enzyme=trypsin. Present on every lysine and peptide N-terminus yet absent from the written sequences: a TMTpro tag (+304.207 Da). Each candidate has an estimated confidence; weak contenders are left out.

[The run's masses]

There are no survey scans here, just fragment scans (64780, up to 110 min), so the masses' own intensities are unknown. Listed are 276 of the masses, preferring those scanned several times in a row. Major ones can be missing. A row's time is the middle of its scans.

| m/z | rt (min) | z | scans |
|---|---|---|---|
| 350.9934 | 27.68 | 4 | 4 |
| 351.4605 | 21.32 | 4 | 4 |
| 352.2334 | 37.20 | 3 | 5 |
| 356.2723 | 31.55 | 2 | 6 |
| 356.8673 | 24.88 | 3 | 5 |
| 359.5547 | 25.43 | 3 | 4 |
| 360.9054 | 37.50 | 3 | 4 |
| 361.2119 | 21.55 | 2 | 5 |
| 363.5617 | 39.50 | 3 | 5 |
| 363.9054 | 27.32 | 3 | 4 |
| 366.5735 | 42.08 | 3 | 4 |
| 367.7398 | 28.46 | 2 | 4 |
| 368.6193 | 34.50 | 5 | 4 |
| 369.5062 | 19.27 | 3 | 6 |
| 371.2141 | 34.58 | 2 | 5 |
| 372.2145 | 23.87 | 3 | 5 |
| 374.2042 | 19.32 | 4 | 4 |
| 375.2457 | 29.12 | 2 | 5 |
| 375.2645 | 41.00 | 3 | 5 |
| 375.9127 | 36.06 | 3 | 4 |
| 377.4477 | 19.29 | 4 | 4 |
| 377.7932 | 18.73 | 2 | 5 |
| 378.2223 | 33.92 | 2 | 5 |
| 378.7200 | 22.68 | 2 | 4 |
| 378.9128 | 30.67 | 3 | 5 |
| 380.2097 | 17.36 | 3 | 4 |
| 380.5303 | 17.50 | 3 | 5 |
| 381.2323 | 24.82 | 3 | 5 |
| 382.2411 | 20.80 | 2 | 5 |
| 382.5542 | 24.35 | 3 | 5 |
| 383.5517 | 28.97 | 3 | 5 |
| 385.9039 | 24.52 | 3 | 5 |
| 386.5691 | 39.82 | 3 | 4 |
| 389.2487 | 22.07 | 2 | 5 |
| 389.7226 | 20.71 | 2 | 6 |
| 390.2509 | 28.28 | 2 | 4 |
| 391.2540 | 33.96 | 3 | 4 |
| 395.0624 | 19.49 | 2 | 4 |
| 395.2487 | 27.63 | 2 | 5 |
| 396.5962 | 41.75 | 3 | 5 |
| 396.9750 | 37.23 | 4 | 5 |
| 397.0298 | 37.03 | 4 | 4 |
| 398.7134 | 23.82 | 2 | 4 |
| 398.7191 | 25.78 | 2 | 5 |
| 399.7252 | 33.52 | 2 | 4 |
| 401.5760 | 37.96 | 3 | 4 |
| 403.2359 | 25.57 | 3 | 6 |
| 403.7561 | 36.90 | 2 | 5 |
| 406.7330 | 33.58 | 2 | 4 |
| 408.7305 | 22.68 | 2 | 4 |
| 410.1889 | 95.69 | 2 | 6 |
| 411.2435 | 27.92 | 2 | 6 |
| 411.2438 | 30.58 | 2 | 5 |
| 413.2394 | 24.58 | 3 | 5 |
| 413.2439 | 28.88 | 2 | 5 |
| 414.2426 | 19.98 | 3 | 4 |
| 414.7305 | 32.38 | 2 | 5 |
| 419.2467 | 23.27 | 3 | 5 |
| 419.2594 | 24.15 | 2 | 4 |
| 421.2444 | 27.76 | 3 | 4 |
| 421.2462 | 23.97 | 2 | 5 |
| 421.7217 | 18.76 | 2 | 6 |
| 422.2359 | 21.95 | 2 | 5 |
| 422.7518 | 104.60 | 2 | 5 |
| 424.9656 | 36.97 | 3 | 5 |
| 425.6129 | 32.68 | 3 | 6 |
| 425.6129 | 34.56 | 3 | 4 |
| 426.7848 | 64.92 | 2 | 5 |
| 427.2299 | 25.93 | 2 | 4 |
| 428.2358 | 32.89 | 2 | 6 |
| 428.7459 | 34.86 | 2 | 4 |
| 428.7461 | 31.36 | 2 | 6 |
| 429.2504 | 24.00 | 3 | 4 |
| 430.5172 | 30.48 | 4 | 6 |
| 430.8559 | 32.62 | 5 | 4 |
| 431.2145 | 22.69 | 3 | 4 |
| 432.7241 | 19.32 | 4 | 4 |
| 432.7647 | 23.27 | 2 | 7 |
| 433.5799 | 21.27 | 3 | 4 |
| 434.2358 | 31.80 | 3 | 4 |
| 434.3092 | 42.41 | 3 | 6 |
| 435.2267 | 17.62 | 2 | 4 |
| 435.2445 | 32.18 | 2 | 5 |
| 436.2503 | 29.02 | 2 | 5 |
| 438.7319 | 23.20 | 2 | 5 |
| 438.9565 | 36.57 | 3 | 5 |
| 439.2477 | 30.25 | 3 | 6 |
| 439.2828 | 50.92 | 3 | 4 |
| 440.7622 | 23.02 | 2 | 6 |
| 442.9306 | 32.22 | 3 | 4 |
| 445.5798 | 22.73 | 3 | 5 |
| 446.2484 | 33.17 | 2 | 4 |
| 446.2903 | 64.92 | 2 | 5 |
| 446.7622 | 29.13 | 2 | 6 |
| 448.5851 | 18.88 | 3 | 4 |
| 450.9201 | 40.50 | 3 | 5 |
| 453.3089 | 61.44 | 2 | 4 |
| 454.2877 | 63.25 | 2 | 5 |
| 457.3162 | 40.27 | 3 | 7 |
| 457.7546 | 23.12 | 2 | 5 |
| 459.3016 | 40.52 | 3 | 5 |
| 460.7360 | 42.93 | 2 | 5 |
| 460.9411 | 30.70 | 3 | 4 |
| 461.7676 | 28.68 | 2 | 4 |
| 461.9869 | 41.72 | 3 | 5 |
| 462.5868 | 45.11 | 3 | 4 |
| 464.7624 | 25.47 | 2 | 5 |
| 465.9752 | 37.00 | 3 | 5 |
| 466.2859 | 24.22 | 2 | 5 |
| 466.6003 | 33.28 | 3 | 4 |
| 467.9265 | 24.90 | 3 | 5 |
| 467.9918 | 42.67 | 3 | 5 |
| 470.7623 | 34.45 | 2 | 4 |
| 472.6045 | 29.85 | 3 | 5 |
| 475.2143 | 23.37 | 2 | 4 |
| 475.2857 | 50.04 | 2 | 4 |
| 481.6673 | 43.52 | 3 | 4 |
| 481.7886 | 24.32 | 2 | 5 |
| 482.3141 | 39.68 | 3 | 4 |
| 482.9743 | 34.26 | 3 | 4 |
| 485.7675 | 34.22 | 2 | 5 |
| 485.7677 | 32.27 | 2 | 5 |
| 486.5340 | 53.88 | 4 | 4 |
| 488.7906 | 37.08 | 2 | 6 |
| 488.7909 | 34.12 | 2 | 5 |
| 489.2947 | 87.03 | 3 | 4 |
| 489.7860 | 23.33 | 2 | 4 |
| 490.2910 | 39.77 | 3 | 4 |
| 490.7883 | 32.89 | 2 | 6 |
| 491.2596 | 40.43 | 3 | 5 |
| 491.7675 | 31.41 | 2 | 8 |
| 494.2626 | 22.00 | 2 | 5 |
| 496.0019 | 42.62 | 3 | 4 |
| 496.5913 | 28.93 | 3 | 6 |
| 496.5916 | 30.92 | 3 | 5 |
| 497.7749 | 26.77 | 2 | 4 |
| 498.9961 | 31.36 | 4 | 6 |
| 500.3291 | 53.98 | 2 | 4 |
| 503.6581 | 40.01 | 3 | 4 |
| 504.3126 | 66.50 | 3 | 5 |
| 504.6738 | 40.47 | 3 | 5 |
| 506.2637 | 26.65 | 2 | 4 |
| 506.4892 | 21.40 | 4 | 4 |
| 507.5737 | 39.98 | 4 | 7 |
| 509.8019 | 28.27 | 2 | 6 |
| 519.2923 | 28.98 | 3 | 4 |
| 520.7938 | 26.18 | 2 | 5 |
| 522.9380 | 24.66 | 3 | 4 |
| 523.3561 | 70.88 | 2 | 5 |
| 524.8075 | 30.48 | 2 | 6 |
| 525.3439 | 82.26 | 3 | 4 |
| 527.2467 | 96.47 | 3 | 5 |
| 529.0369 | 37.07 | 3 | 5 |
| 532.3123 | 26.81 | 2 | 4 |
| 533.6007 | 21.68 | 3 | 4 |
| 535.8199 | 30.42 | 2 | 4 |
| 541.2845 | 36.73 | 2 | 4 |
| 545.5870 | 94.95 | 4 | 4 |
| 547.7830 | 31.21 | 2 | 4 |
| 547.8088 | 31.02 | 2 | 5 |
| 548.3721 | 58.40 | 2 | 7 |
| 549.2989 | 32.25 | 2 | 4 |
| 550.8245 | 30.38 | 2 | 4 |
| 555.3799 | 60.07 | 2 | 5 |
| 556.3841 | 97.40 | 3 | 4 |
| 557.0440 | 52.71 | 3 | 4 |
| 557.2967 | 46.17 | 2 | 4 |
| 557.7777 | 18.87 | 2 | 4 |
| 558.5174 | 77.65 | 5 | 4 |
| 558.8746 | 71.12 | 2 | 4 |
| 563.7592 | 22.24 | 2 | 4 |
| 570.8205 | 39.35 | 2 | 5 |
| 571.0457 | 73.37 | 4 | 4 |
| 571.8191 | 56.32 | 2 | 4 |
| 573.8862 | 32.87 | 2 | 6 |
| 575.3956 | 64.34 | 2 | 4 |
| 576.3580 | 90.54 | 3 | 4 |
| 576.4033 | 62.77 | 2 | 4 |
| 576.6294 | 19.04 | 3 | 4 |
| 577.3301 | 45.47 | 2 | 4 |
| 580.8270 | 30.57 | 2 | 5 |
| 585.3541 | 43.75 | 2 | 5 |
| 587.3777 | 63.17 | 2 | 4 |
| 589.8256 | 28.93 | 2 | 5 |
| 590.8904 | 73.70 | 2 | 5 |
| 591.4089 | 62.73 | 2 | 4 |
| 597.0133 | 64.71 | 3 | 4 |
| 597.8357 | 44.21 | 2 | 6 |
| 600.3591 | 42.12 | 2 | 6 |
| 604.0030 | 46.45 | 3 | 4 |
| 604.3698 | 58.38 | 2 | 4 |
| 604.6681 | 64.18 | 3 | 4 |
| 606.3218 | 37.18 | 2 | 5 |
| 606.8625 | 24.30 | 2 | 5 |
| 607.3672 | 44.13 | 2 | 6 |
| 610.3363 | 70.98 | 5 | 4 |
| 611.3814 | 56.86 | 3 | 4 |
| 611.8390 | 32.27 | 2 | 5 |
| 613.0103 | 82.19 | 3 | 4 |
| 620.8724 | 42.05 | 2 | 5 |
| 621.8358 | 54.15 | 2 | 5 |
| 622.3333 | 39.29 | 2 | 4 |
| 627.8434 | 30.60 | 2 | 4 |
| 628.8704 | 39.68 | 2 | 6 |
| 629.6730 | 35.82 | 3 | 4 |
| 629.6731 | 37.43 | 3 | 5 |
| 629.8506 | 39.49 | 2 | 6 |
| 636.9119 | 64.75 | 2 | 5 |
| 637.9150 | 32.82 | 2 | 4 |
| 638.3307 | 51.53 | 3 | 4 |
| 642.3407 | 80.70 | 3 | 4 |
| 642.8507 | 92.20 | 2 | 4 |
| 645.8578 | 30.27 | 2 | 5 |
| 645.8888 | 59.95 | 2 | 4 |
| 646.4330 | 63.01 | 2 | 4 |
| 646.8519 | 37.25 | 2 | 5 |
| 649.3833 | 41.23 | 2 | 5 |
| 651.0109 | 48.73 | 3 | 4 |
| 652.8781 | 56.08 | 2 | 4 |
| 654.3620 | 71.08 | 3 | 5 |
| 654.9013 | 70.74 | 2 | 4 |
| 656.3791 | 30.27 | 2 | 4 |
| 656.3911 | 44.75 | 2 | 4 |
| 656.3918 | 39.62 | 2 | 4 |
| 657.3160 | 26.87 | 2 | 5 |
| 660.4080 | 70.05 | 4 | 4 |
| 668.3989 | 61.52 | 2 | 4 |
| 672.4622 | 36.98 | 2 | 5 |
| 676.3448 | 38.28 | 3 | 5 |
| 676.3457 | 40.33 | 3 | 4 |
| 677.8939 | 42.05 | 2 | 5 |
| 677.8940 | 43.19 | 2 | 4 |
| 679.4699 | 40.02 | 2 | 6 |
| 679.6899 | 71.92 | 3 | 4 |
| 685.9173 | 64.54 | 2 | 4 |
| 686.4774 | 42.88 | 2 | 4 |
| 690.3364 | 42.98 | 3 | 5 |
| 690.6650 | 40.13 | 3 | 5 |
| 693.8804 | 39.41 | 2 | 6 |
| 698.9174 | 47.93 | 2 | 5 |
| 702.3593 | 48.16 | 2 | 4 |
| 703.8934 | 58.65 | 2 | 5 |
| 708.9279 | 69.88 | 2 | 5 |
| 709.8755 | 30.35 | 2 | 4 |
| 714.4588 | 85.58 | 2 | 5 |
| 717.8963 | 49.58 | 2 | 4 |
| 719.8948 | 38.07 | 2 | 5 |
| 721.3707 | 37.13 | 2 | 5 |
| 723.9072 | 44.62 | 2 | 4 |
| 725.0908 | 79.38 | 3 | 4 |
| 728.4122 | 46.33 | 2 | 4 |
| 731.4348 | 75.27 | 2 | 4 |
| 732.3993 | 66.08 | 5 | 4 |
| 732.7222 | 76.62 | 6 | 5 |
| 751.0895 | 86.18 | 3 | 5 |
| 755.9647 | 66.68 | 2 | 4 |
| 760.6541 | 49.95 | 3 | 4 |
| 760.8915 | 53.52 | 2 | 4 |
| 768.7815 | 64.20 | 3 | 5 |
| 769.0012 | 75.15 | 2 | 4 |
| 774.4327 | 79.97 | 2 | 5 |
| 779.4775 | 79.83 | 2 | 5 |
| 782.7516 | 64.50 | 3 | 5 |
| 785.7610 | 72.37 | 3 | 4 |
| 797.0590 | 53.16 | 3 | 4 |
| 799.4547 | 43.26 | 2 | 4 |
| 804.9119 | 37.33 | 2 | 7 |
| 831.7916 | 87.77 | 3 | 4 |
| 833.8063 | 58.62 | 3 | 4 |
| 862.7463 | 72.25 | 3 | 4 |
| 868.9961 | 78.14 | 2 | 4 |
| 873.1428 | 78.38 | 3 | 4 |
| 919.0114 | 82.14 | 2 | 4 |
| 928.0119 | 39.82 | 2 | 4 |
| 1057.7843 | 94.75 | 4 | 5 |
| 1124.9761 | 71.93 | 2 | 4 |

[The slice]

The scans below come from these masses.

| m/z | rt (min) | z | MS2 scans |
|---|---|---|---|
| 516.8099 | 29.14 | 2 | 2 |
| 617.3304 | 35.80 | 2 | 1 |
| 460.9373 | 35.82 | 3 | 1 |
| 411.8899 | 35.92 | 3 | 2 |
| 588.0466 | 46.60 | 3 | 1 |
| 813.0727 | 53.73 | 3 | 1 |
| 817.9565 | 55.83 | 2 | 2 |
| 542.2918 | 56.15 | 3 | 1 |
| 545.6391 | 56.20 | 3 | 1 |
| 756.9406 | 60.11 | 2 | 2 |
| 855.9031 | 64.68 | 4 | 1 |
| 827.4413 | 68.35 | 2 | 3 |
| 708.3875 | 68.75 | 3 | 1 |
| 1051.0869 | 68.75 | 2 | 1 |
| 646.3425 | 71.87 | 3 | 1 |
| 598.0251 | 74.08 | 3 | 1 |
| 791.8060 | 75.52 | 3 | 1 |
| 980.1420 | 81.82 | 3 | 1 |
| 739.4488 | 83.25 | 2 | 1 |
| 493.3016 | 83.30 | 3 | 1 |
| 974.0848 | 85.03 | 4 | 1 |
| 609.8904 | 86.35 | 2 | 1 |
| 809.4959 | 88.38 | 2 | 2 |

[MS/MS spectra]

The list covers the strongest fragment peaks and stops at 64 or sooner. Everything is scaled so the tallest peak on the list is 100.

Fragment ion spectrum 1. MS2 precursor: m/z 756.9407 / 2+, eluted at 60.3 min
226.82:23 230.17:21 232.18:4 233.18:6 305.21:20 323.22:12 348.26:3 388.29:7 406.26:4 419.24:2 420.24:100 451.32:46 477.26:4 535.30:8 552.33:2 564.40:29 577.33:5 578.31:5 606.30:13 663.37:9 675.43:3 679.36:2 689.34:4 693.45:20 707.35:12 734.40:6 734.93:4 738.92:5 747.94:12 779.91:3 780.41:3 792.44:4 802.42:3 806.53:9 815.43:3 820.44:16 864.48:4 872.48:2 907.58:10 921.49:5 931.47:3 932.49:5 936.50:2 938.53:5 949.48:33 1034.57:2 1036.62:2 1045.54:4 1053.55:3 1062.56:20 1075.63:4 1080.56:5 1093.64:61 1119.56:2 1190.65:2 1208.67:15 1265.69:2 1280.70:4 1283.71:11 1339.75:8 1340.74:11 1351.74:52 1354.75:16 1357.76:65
What each peak is: {"420.24": "b1", "1093.64": "y7", "451.32": "y1", "949.48": "b6", "564.40": "y2", "693.45": "y3", "1062.56": "b7", "305.21": "cleaved tag", "820.44": "b5", "606.30": "b3", "747.94": "precursor-H2O^2", "707.35": "b4", "907.58": "y5", "806.53": "y4", "578.31": "a3", "921.49": "a6", "792.44": "a5", "1075.63": "y7-H2O", "1045.54": "b7-NH3", "689.34": "b4-H2O", "477.26": "b2", "931.47": "b6-H2O", "802.42": "b5-H2O", "675.43": "y3-H2O", "679.36": "a4", "1036.62": "y6", "1034.57": "a7"}
Peptide call: N(deam)GETLELK
Reliability: high, 99%
Next best: n/a

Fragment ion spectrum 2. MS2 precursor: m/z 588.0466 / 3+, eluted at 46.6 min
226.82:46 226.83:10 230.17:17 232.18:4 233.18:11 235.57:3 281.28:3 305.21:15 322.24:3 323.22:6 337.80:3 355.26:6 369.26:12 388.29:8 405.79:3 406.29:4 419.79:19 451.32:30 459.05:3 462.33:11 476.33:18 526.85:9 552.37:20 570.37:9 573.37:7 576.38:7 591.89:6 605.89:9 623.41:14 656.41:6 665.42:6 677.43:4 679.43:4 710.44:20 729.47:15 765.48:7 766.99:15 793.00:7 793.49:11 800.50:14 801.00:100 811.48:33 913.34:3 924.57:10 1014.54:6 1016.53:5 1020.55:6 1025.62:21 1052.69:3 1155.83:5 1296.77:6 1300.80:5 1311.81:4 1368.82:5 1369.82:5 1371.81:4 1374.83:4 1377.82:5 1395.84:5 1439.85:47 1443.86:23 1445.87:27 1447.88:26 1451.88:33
What each peak is: {"811.48": "y5", "451.32": "y1", "1025.62": "y7", "710.44": "y4", "552.37": "y2", "419.79": "b2^2", "476.33": "b3^2", "305.21": "cleaved tag", "623.41": "y3", "369.26": "b1^2", "924.57": "y6", "570.37": "b5^2", "526.85": "b4^2", "605.89": "b6^2", "656.41": "b7^2", "1311.81": "b7", "1052.69": "b4"}
Peptide call: KTLTSATK
Reliability: high, 99%
Next best: n/a

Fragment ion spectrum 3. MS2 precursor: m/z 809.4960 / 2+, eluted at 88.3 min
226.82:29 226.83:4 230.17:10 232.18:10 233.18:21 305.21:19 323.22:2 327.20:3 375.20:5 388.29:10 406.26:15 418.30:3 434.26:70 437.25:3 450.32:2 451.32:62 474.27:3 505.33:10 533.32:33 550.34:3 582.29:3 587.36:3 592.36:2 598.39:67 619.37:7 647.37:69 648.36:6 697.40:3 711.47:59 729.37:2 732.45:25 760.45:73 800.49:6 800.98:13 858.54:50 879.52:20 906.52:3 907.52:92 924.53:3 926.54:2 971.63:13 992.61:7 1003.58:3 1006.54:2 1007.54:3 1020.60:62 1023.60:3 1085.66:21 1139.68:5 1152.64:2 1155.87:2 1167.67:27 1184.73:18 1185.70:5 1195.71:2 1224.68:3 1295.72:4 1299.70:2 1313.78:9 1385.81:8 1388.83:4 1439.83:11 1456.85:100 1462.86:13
What each peak is: {"907.52": "b5", "760.45": "b4", "434.26": "b1", "647.37": "b3", "598.39": "y2", "1020.60": "b6", "451.32": "y1", "711.47": "y3", "858.54": "y4", "533.32": "b2", "1167.67": "b7", "732.45": "a4", "1085.66": "y6", "879.52": "a5", "305.21": "cleaved tag", "1184.73": "y7", "406.26": "a1", "971.63": "y5", "800.98": "precursor-NH3^2", "505.33": "a2", "992.61": "a6", "619.37": "a3", "800.49": "precursor-H2O^2", "375.20": "int. NLF", "1139.68": "a7", "1003.58": "b6-NH3", "474.27": "int. VNLF", "327.20": "int. VNL"}
Peptide call: EVNLFLFK
Reliability: high, 99%
Next best: n/a

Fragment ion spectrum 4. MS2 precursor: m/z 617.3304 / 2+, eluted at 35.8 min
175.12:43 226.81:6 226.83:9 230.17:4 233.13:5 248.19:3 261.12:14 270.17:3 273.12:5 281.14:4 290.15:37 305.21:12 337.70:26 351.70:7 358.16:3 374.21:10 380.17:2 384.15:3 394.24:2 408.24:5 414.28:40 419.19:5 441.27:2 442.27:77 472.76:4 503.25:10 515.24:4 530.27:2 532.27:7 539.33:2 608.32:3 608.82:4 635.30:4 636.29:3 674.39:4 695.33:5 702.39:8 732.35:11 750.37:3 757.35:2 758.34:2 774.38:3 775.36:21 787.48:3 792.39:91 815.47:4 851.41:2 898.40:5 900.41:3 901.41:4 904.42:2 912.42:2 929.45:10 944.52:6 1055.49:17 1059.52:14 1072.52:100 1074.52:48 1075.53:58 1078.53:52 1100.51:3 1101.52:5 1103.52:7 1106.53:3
What each peak is: {"792.39": "y6", "442.27": "b1", "175.12": "y1", "414.28": "a1", "290.15": "y2", "775.36": "y6-NH3", "261.12": "int. PY", "305.21": "cleaved tag", "374.21": "int. PYL", "503.25": "int. PYLE", "702.39": "b3", "532.27": "y4", "408.24": "b4^2", "695.33": "y5", "273.12": "y2-NH3", "233.13": "int. PY-CO", "419.19": "y3", "815.47": "b4", "674.39": "a3", "515.24": "y4-NH3", "608.82": "precursor-NH3^2", "472.76": "b5^2", "787.48": "a4", "774.38": "y6-H2O", "608.32": "precursor-H2O^2", "358.16": "int. LED", "539.33": "b2", "530.27": "b6^2"}
Peptide call: HPYLEDR
Reliability: high, 99%
Next best: n/a

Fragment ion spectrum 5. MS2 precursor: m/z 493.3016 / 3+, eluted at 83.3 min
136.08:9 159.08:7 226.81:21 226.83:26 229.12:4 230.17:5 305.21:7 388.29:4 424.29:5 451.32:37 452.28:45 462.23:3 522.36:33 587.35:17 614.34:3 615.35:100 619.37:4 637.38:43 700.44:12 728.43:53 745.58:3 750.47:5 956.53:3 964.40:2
What each peak is: {"615.35": "b2", "728.43": "b3", "452.28": "b1", "637.38": "y3", "451.32": "y1", "522.36": "y2", "587.35": "a2", "700.44": "a3", "136.08": "imm(Y)", "305.21": "cleaved tag", "750.47": "y4", "424.29": "a1", "619.37": "y3-H2O", "229.12": "int. LD"}
Peptide call: FYLLDAK
Reliability: medium, 65%
Next best: FYLIDAK (very low, 35%)
The sequence fits with Ile and with Leu.

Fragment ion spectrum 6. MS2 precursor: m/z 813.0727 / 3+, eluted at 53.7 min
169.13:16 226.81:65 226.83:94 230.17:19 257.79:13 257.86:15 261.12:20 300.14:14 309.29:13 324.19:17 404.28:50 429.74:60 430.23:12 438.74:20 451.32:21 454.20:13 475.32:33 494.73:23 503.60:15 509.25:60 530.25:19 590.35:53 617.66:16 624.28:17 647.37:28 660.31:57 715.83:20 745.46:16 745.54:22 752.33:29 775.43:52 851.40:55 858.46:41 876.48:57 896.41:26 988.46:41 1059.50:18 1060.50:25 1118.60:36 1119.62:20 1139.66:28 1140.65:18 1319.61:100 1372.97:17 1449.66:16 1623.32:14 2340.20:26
What each peak is: {"1319.61": "y11", "509.25": "y4", "660.31": "y11^2", "876.48": "b6", "851.40": "y7", "590.35": "b3", "775.43": "b5", "404.28": "b1", "988.46": "y8", "858.46": "b6-H2O", "1118.60": "b8", "475.32": "b2", "752.33": "y6", "647.37": "b4", "494.73": "y8^2", "715.83": "y12-H2O^2", "261.12": "int. PY", "530.25": "y9^2", "1059.50": "y9", "624.28": "y5"}
Peptide call: VAN(deam)GQTIEPYAHVQDNGYR
Reliability: high, 99%
Next best: n/a

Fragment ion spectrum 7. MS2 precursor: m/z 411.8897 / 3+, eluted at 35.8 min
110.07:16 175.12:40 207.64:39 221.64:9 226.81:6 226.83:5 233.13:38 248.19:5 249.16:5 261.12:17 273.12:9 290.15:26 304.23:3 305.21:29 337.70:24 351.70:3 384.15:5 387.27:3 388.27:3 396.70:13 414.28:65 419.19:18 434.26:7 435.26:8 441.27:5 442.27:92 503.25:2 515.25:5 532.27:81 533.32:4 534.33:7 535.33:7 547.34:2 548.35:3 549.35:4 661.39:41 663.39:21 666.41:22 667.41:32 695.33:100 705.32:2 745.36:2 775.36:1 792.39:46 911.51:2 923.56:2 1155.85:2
The same neutral mass as scan 4, at another charge and at about the same time. The peaks in common include scan 4's b1, y1, y2, y3, y4, y5 and y6.
What each peak is: {"695.33": "y5", "442.27": "b1", "532.27": "y4", "414.28": "a1", "792.39": "y6", "175.12": "y1", "233.13": "int. PY-CO", "305.21": "cleaved tag", "290.15": "y2", "419.19": "y3", "261.12": "int. PY", "110.07": "imm(H)", "396.70": "y6^2", "273.12": "y2-NH3", "221.64": "b1^2", "515.25": "y4-NH3", "351.70": "b3^2", "503.25": "int. PYLE", "775.36": "y6-NH3"}
Peptide call: HPYLEDR
Reliability: high, 99%
Next best: n/a

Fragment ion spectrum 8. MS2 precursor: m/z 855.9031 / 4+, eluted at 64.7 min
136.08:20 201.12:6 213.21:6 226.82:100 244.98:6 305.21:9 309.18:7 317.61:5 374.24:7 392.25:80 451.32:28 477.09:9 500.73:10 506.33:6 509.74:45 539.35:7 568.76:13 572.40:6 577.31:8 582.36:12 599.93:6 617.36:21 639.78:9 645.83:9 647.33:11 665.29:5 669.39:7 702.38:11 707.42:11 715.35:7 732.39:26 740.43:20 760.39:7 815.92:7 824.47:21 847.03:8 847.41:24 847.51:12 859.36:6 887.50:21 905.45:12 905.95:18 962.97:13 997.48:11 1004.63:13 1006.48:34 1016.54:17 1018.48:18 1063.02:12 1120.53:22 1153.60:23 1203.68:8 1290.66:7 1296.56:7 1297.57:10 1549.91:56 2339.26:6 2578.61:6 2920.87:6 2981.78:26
What each peak is: {"392.25": "b1", "1006.48": "y14^2", "451.32": "y1", "732.39": "b4", "847.41": "b5", "1153.60": "y7", "1120.53": "y16^2", "887.50": "y5", "617.36": "b3", "740.43": "y4", "136.08": "imm(Y)", "1018.48": "b7", "905.95": "y12^2 isotope", "1016.54": "y6", "962.97": "y13^2", "905.45": "y12^2", "1063.02": "y15^2", "582.36": "y2", "702.38": "y9^2", "997.48": "y14-H2O^2", "1297.57": "b9 isotope", "305.21": "cleaved tag", "645.83": "y8^2", "577.31": "y7^2", "1296.56": "b9", "1290.66": "y8", "715.35": "b4-NH3", "201.12": "int. IS"}
Peptide call: SPQDDNGYDISDYQDIHHEFGTMK
Reliability: high, 99%
Next best: n/a

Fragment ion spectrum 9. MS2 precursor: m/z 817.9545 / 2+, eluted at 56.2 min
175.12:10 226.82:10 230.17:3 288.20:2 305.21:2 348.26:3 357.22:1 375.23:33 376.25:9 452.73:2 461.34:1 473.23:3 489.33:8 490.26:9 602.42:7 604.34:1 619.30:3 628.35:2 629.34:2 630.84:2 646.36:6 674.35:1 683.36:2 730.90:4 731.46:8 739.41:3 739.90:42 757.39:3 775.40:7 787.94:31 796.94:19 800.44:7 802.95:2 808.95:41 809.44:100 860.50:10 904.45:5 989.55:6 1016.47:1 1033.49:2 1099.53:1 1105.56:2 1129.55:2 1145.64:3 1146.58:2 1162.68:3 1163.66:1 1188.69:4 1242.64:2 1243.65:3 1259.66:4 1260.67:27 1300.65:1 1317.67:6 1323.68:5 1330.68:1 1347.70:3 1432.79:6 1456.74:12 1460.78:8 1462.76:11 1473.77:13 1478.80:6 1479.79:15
What each peak is: {"809.44": "precursor-NH3^2", "808.95": "precursor-H2O^2", "375.23": "y3", "1260.67": "b8", "175.12": "y1", "860.50": "b5", "376.25": "b1", "490.26": "y4", "489.33": "b2", "1460.78": "b10", "731.46": "b4", "602.42": "b3", "775.40": "y6", "646.36": "y5", "989.55": "b6", "1432.79": "a10", "904.45": "y7", "730.90": "b10^2", "1259.66": "y10", "1145.64": "b7", "1243.65": "b8-NH3", "473.23": "y4-NH3", "1347.70": "b9", "757.39": "y6-H2O", "348.26": "a1", "630.84": "b8^2", "305.21": "cleaved tag", "629.34": "y5-NH3", "1033.49": "y8", "1146.58": "y9", "288.20": "y2", "628.35": "y5-H2O", "452.73": "y7^2", "1129.55": "y9-NH3", "357.22": "y3-H2O", "461.34": "a2", "1016.47": "y8-NH3", "674.35": "b9^2", "1330.68": "b9-NH3"}
Peptide call: ALLEEERDSLR
Reliability: high, 99%
Next best: n/a

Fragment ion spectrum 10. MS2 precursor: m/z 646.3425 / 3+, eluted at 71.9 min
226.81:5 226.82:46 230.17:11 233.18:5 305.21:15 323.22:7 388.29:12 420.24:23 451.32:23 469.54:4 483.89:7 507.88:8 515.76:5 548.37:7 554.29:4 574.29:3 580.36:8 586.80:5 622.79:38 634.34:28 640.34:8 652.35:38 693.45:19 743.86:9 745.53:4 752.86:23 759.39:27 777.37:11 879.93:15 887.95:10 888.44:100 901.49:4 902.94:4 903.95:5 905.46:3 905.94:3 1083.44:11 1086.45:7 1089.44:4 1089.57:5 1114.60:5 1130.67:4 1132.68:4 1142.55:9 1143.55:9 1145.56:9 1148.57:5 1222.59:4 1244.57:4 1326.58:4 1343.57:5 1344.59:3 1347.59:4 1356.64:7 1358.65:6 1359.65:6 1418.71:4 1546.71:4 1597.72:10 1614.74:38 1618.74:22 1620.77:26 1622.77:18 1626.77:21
What each peak is: {"652.35": "y9^2", "634.34": "b3", "759.39": "y11^2", "420.24": "b1", "451.32": "y1", "693.45": "y3", "305.21": "cleaved tag", "640.34": "precursor-H2O^3", "580.36": "y2", "1089.57": "y7", "1244.57": "b9", "901.49": "y5", "1418.71": "y10"}
Peptide call: DVDTLGMADIEK with a sodium ion in place of a proton (+21.982 Da); the site is not settled
Reliability: fairly high, 90%
Next best: n/a

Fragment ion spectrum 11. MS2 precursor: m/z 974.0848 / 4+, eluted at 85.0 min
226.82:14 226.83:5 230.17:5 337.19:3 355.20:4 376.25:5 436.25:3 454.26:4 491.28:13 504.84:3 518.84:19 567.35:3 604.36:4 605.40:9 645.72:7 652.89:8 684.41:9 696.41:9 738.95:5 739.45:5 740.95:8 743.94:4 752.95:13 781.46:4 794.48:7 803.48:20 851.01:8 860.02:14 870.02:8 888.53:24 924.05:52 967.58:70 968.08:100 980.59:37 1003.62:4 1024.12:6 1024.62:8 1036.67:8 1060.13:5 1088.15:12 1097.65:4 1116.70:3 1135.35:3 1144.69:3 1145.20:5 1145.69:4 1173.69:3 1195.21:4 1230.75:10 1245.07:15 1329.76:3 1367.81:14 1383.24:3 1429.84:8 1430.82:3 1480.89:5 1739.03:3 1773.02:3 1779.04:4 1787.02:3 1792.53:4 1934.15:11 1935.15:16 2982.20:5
What each peak is: {"968.08": "y15^2 isotope", "967.58": "y15^2", "924.05": "b13^2", "980.59": "b14^2", "888.53": "b12^2", "803.48": "b10^2", "518.84": "b4^2", "1935.15": "y15 isotope", "1367.81": "y9", "860.02": "b11^2", "752.95": "b9^2", "491.28": "b2", "1088.15": "y18^2", "1934.15": "y15", "1230.75": "y8", "605.40": "y3", "684.41": "y9^2", "696.41": "b8^2", "1024.62": "y16^2 isotope", "740.95": "y10^2", "851.01": "b11-H2O^2", "1036.67": "b4", "652.89": "b7^2", "794.48": "b10-H2O^2", "1024.12": "y16^2", "1480.89": "y10", "376.25": "b1", "355.20": "int. PVGT", "1003.62": "y6", "604.36": "b3", "1195.21": "y20^2", "743.94": "b9-H2O^2", "454.26": "int. PVGTV", "1116.70": "y7", "567.35": "int. PVGTVI", "1144.69": "y19^2"}
Peptide call: ADIKPGNSLTLGAIPVGTVIHNIELRPGK
Reliability: high, 99%
Next best: n/a

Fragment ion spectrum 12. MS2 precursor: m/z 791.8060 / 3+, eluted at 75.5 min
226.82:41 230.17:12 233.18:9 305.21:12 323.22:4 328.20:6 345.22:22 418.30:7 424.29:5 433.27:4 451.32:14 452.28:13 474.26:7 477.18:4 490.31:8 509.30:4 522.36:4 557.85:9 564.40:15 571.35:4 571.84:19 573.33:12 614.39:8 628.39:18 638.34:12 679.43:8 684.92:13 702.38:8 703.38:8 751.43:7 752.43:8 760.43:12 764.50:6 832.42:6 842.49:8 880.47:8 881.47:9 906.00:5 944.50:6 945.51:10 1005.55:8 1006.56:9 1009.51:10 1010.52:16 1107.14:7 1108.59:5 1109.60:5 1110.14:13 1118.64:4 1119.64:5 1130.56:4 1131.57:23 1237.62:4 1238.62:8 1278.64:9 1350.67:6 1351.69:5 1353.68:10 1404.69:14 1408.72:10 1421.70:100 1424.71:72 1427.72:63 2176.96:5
What each peak is: {"571.84": "b4^2", "628.39": "b5^2", "564.40": "y2", "451.32": "y1", "684.92": "b6^2", "305.21": "cleaved tag", "1006.56": "y5 isotope", "490.31": "b3^2", "842.49": "y4", "679.43": "y3", "1005.55": "y5", "424.29": "b2-H2O^2", "1119.64": "y6 isotope", "1118.64": "y6", "433.27": "b1"}
Peptide call: QKNYILYYDLK
Reliability: high, 99%
Next best: n/a
Likely also present: FGEIEEVELGR [z=2] - y3 345.22, y4 474.26, b2 509.30, y5 573.33, b3 638.34, y6 702.38, b4 751.43, b5 880.47, y8 944.50, b6 1009.51, y10 1130.56, b8 1237.62

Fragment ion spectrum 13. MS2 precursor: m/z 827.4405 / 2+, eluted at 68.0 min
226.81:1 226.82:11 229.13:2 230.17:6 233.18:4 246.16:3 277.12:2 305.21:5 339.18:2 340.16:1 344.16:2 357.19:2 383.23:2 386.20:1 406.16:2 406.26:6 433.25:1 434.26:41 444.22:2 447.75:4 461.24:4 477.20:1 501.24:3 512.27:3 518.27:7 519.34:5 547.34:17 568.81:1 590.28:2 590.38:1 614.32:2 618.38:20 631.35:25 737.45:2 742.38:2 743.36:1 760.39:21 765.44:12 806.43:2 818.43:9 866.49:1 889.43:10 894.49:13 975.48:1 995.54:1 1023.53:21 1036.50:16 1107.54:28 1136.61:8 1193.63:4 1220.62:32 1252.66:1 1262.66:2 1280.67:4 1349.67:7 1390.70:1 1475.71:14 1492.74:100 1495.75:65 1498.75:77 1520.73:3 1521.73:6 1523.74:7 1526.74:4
What each peak is: {"434.26": "b1", "1220.62": "y11", "1107.54": "y10", "631.35": "y6", "1023.53": "b6", "760.39": "y7", "618.38": "b3", "547.34": "b2", "1036.50": "y9", "894.49": "b5", "765.44": "b4", "889.43": "y8", "818.43": "precursor-H2O^2", "1136.61": "b7", "518.27": "y5", "406.26": "a1", "305.21": "cleaved tag", "519.34": "a2", "1193.63": "b8", "461.24": "y4", "1280.67": "b9", "246.16": "y2", "501.24": "y5-NH3", "229.13": "y2-NH3", "357.19": "y3-NH3", "737.45": "a4", "614.32": "y6-NH3", "406.16": "int. FEE", "1262.66": "b9-H2O", "742.38": "y7-H2O", "277.12": "int. FE", "444.22": "y4-NH3", "344.16": "int. GSQA", "743.36": "y7-NH3", "995.54": "a6", "866.49": "a5", "590.38": "a3", "1252.66": "a9", "1390.70": "b10-H2O", "386.20": "int. LGSQ", "477.20": "int. AFEE"}
Peptide call: EIAFEELGSQAR
Reliability: high, 99%
Next best: n/a

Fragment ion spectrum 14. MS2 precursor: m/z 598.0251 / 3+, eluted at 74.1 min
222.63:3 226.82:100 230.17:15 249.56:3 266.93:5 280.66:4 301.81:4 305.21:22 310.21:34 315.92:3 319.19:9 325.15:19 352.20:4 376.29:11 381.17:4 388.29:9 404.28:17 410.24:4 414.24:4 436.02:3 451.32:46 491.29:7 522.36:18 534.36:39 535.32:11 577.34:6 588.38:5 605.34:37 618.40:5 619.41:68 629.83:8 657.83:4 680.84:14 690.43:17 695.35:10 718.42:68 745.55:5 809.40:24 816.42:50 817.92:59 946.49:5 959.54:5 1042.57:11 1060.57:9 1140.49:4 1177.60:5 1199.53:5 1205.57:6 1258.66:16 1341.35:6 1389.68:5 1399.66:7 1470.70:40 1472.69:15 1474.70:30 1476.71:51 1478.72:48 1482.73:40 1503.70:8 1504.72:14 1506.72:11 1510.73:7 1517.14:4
What each peak is: {"619.41": "y3", "718.42": "b3", "451.32": "y1", "605.34": "b2", "310.21": "y3^2", "305.21": "cleaved tag", "522.36": "y2", "690.43": "a3", "1042.57": "b7-H2O", "1060.57": "b7", "491.29": "b1", "577.34": "a2"}
Peptide call: WNIPSGTIPAK
Reliability: high, 98%
Next best: n/a

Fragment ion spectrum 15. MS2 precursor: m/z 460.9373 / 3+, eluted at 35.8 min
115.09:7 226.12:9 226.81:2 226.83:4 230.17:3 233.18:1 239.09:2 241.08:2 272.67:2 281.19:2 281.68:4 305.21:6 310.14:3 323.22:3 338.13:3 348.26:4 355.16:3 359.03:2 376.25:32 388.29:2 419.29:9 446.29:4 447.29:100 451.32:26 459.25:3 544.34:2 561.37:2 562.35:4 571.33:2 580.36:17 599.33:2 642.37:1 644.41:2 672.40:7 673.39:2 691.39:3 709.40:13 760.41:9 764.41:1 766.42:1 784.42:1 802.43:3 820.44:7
What each peak is: {"447.29": "b2", "376.25": "b1", "451.32": "y1", "580.36": "y2", "709.40": "y3", "226.12": "int. PQ", "419.29": "a2", "672.40": "b4", "820.44": "y4-NH3", "305.21": "cleaved tag", "562.35": "y2-H2O", "348.26": "a1", "281.68": "y2-H2O^2", "355.16": "int. PQE", "459.25": "y5-NH3^2", "691.39": "y3-H2O", "644.41": "a4", "544.34": "b3", "784.42": "b5-NH3"}
Peptide call: AAPQEEK
Reliability: high, 99%
Next best: n/a

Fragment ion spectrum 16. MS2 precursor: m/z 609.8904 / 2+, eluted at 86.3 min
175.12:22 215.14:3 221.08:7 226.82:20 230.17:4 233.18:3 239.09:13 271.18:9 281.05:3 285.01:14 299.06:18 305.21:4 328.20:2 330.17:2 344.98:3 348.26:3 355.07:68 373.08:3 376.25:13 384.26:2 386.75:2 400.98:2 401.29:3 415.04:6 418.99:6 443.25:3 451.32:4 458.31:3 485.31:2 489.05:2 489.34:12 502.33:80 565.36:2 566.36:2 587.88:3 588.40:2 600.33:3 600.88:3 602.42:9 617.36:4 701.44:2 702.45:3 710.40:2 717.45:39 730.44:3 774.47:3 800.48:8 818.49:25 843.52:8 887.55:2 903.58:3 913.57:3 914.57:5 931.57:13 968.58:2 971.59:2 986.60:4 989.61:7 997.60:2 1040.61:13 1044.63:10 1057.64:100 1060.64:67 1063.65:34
What each peak is: {"502.33": "y4", "717.45": "b4", "818.49": "b5", "175.12": "y1", "376.25": "b1", "931.57": "b6", "489.34": "b2", "271.18": "y2-NH3", "602.42": "b3", "800.48": "b5-H2O", "843.52": "y7", "617.36": "y5", "305.21": "cleaved tag", "730.44": "y6", "600.88": "precursor-H2O^2", "600.33": "y5-NH3", "443.25": "int. LLDT", "913.57": "b6-H2O", "401.29": "y3", "903.58": "a6", "348.26": "a1", "485.31": "y4-NH3", "384.26": "y3-NH3", "330.17": "int. LDT"}
Peptide call: ALLDTLLR
Reliability: high, 99%
Next best: n/a

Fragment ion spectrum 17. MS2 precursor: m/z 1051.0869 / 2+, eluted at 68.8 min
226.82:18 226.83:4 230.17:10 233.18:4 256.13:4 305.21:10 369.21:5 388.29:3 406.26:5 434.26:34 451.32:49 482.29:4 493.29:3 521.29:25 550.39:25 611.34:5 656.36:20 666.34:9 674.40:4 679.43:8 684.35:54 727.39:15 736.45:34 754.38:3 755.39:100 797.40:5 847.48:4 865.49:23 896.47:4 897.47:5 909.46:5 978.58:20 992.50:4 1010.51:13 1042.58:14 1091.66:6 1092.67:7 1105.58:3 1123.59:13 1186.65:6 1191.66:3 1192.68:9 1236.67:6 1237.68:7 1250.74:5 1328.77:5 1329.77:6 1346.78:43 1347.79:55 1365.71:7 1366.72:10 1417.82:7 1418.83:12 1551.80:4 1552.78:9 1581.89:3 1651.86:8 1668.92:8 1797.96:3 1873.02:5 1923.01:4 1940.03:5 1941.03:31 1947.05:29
What each peak is: {"755.39": "b4", "1347.79": "y10 isotope", "684.35": "b3", "451.32": "y1", "1346.78": "y10", "434.26": "b1", "736.45": "y4", "521.29": "b2", "550.39": "y2", "865.49": "y5", "978.58": "y6", "656.36": "a3", "727.39": "a4", "1042.58": "precursor-NH3^2", "1123.59": "b8", "1010.51": "b7", "1418.83": "y11 isotope", "305.21": "cleaved tag", "1366.72": "b10 isotope", "666.34": "b3-H2O", "679.43": "y3", "1237.68": "b9 isotope", "1092.67": "y7 isotope", "1417.82": "y11", "1365.71": "b10", "1091.66": "y7", "1329.77": "y10-H2O isotope", "1236.67": "b9", "369.21": "int. PGTI", "406.26": "a1", "611.34": "int. PGTIIE", "909.46": "b6", "1328.77": "y10-H2O", "1551.80": "b12", "847.48": "y5-H2O", "256.13": "int. PGT", "482.29": "int. PGTII", "992.50": "b7-H2O", "1105.58": "b8-H2O", "493.29": "a2"}
Peptide call: ESYAPGTIIEGEVK
Reliability: high, 99%
Next best: n/a

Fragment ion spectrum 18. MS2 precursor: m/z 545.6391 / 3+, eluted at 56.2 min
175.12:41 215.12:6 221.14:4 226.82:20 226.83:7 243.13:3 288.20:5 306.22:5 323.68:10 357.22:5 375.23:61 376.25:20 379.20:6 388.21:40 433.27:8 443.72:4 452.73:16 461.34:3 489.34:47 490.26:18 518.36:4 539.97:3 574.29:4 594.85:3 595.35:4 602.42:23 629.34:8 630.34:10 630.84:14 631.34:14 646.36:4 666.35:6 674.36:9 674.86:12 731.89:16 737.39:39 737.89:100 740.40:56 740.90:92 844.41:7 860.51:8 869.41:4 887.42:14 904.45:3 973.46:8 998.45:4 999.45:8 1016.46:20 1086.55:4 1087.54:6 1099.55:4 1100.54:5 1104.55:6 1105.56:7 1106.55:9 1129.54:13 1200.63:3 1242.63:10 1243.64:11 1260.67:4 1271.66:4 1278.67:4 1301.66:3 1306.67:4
Same neutral mass as scan 9, at another charge and at about the same time. Shared peaks include scan 9's b9^2, y1, y2, y3, y4, y5, y7 and y7^2.
What each peak is: {"375.23": "y3", "489.34": "b2", "175.12": "y1", "388.21": "y6^2", "602.42": "b3", "376.25": "b1", "1016.46": "y8-NH3", "490.26": "y4", "452.73": "y7^2", "887.42": "y7-NH3", "631.34": "b8^2 isotope", "630.84": "b8^2", "1129.54": "y9-NH3", "674.86": "b9^2 isotope", "1243.64": "b8-NH3", "630.34": "y10^2", "1242.63": "y10-NH3", "323.68": "y5^2", "674.36": "b9^2", "629.34": "y5-NH3", "860.51": "b5", "379.20": "y6-H2O^2", "357.22": "y3-H2O", "288.20": "y2", "646.36": "y5", "443.72": "y7-H2O^2", "1260.67": "b8", "904.45": "y7", "461.34": "a2", "243.13": "int. LE"}
Peptide call: ALLEEERDSLR
Reliability: high, 99%
Next best: n/a

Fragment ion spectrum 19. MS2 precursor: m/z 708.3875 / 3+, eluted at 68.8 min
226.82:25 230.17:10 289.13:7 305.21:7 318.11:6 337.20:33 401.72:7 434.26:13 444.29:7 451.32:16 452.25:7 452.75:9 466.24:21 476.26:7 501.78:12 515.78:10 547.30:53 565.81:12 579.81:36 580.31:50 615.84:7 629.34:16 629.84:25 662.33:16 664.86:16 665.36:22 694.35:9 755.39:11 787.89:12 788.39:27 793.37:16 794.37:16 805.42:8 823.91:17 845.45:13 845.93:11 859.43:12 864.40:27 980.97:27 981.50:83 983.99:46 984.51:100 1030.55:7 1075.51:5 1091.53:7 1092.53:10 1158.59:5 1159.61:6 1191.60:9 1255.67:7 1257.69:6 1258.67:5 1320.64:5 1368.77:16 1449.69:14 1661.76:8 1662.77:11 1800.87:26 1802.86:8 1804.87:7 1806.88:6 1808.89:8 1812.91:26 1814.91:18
What each peak is: -
Peptide call: none found

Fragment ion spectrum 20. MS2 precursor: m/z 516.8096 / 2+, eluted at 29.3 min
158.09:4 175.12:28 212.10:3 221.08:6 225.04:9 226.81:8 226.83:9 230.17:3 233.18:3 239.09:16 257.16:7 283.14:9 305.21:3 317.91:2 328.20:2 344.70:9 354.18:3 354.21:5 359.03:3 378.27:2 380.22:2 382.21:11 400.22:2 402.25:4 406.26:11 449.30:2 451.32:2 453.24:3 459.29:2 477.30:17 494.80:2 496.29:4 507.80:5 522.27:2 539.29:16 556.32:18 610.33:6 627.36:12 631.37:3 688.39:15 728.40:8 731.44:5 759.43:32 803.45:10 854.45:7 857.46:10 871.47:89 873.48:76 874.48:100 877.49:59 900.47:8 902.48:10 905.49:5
What each peak is: {"759.43": "b6", "175.12": "y1", "556.32": "y6", "477.30": "b2", "539.29": "y6-NH3", "688.39": "b5", "627.36": "y7", "382.21": "int. PGGAV", "406.26": "b1", "283.14": "int. APGG", "257.16": "y2-NH3", "610.33": "y7-NH3", "507.80": "precursor-H2O^2", "731.44": "a6", "402.25": "y4", "158.09": "y1-NH3", "631.37": "b4", "305.21": "cleaved tag", "212.10": "int. PGG", "459.29": "b2-H2O", "328.20": "y3-NH3", "449.30": "a2", "378.27": "a1"}
Peptide call: TAPGGAVR
Reliability: high, 99%
Next best: n/a

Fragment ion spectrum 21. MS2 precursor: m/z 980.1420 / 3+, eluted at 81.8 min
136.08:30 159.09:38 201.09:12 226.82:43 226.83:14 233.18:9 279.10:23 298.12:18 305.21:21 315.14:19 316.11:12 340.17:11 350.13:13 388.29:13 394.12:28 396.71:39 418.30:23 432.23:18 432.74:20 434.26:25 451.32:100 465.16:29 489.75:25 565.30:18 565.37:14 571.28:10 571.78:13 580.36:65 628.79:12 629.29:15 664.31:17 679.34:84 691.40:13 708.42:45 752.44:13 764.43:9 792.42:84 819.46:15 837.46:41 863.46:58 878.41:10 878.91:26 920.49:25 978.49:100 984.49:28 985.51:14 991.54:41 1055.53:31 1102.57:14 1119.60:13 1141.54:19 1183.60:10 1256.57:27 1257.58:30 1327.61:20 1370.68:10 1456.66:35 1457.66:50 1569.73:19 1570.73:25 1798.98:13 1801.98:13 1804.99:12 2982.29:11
What each peak is: {"978.49": "b6", "451.32": "y1", "792.42": "b4", "679.34": "b3", "580.36": "y2", "863.46": "b5", "1457.66": "b10 isotope", "708.42": "y3", "837.46": "y4", "991.54": "y6-CH4SO", "159.09": "imm(W)", "1456.66": "b10", "1055.53": "y6", "136.08": "imm(Y)", "1257.58": "b8 isotope", "465.16": "int. ADYD", "984.49": "y5", "394.12": "int. DYD", "1256.57": "b8", "434.26": "b1", "920.49": "y5-CH4SO", "1570.73": "b11 isotope", "279.10": "int. DY", "305.21": "cleaved tag", "1327.61": "b9", "1569.73": "b11", "315.14": "int. WQ", "1141.54": "b7", "565.30": "b2", "819.46": "y4-H2O", "1119.60": "y7-CH4SO", "350.13": "int. ADY", "691.40": "y3-NH3", "316.11": "int. DAE", "201.09": "int. AE", "1183.60": "y7", "764.43": "a4"}
Peptide call: EMNIADYDAELWQAM(ox)EQEK
Reliability: high, 99%
Next best: n/a

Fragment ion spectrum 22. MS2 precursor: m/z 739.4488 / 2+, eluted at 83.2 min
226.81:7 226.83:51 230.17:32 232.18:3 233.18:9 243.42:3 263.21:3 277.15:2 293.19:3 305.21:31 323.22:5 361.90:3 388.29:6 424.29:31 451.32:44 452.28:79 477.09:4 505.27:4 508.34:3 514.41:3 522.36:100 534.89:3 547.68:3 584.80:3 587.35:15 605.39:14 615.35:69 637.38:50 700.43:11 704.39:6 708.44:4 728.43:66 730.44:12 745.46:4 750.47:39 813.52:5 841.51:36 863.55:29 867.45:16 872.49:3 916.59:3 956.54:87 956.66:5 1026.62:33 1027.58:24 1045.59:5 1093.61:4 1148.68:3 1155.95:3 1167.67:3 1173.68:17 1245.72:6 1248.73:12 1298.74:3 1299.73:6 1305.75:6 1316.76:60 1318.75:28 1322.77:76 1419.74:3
What each peak is: {"522.36": "y2", "956.54": "b5", "452.28": "b1", "615.35": "b2", "728.43": "b3", "637.38": "y3", "451.32": "y1", "750.47": "y4", "841.51": "b4", "1026.62": "y6", "424.29": "a1", "305.21": "cleaved tag", "863.55": "y5", "1027.58": "b6", "587.35": "a2", "730.44": "precursor-H2O^2", "700.43": "a3", "813.52": "a4", "505.27": "int. YLLD", "277.15": "int. YL"}
Peptide call: FYLLDAK
Reliability: medium, 65%
Next best: FYLIDAK (very low, 35%)
The sequence fits with Ile and with Leu.

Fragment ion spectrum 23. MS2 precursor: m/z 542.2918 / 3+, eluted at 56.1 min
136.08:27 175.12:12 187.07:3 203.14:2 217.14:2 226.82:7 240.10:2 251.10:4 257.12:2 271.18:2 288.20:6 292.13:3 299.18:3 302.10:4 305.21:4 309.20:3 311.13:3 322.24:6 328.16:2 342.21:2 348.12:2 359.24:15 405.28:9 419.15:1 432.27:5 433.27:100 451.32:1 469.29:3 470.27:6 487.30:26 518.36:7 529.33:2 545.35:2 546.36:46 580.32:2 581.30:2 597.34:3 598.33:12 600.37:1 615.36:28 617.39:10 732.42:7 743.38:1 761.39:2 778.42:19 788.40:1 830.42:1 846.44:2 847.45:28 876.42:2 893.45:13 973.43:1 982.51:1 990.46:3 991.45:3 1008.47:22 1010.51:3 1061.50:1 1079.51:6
What each peak is: {"433.27": "b1", "546.36": "b2", "615.36": "y5", "847.45": "b5", "136.08": "imm(Y)", "487.30": "y4", "1008.47": "y8", "778.42": "y6", "359.24": "y3", "893.45": "y7", "175.12": "y1", "598.33": "y5-NH3", "617.39": "b3", "405.28": "a1", "732.42": "b4", "518.36": "a2", "1079.51": "y9", "470.27": "y4-NH3", "288.20": "y2", "302.10": "int. ADD", "305.21": "cleaved tag", "292.13": "int. YQ", "1010.51": "b6", "469.29": "y4-H2O", "187.07": "int. AD", "991.45": "y8-NH3", "990.46": "y8-H2O", "271.18": "y2-NH3", "529.33": "b2-NH3", "328.16": "int. QQA", "761.39": "y6-NH3", "342.21": "y3-NH3", "257.12": "int. QQ", "876.42": "y7-NH3", "982.51": "a6", "600.37": "b3-NH3", "830.42": "b5-NH3", "1061.50": "y9-H2O"}
Peptide call: QIADDYQQALR
Reliability: high, 99%
Next best: n/a

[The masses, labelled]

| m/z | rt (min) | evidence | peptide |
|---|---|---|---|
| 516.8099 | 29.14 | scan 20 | TAPGGAVR |
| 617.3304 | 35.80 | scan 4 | HPYLEDR |
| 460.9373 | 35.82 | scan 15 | AAPQEEK |
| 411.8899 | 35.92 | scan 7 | HPYLEDR |
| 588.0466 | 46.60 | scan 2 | KTLTSATK |
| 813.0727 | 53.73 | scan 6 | VAN(deam)GQTIEPYAHVQDNGYR |
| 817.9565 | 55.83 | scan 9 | ALLEEERDSLR |
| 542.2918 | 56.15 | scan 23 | QIADDYQQALR |
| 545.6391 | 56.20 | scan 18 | ALLEEERDSLR |
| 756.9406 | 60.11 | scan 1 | N(deam)GETLELK |
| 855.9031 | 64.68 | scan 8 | SPQDDNGYDISDYQDIHHEFGTMK |
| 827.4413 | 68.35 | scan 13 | EIAFEELGSQAR |
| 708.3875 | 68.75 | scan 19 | unlabelled |
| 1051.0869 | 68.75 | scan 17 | ESYAPGTIIEGEVK |
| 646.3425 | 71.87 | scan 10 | DVDTLGMADIEK, carrying a sodium ion in place of a proton (+21.982 Da) at an undetermined site |
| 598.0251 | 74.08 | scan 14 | WNIPSGTIPAK |
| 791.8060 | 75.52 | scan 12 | QKNYILYYDLK |
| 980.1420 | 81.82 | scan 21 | EMNIADYDAELWQAM(ox)EQEK |
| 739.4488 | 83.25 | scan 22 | FYLLDAK (I or L uncertain) |
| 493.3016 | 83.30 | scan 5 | FYLLDAK (I or L uncertain) |
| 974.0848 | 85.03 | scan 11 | ADIKPGNSLTLGAIPVGTVIHNIELRPGK |
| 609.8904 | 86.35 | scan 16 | ALLDTLLR |
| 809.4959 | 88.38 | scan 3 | EVNLFLFK |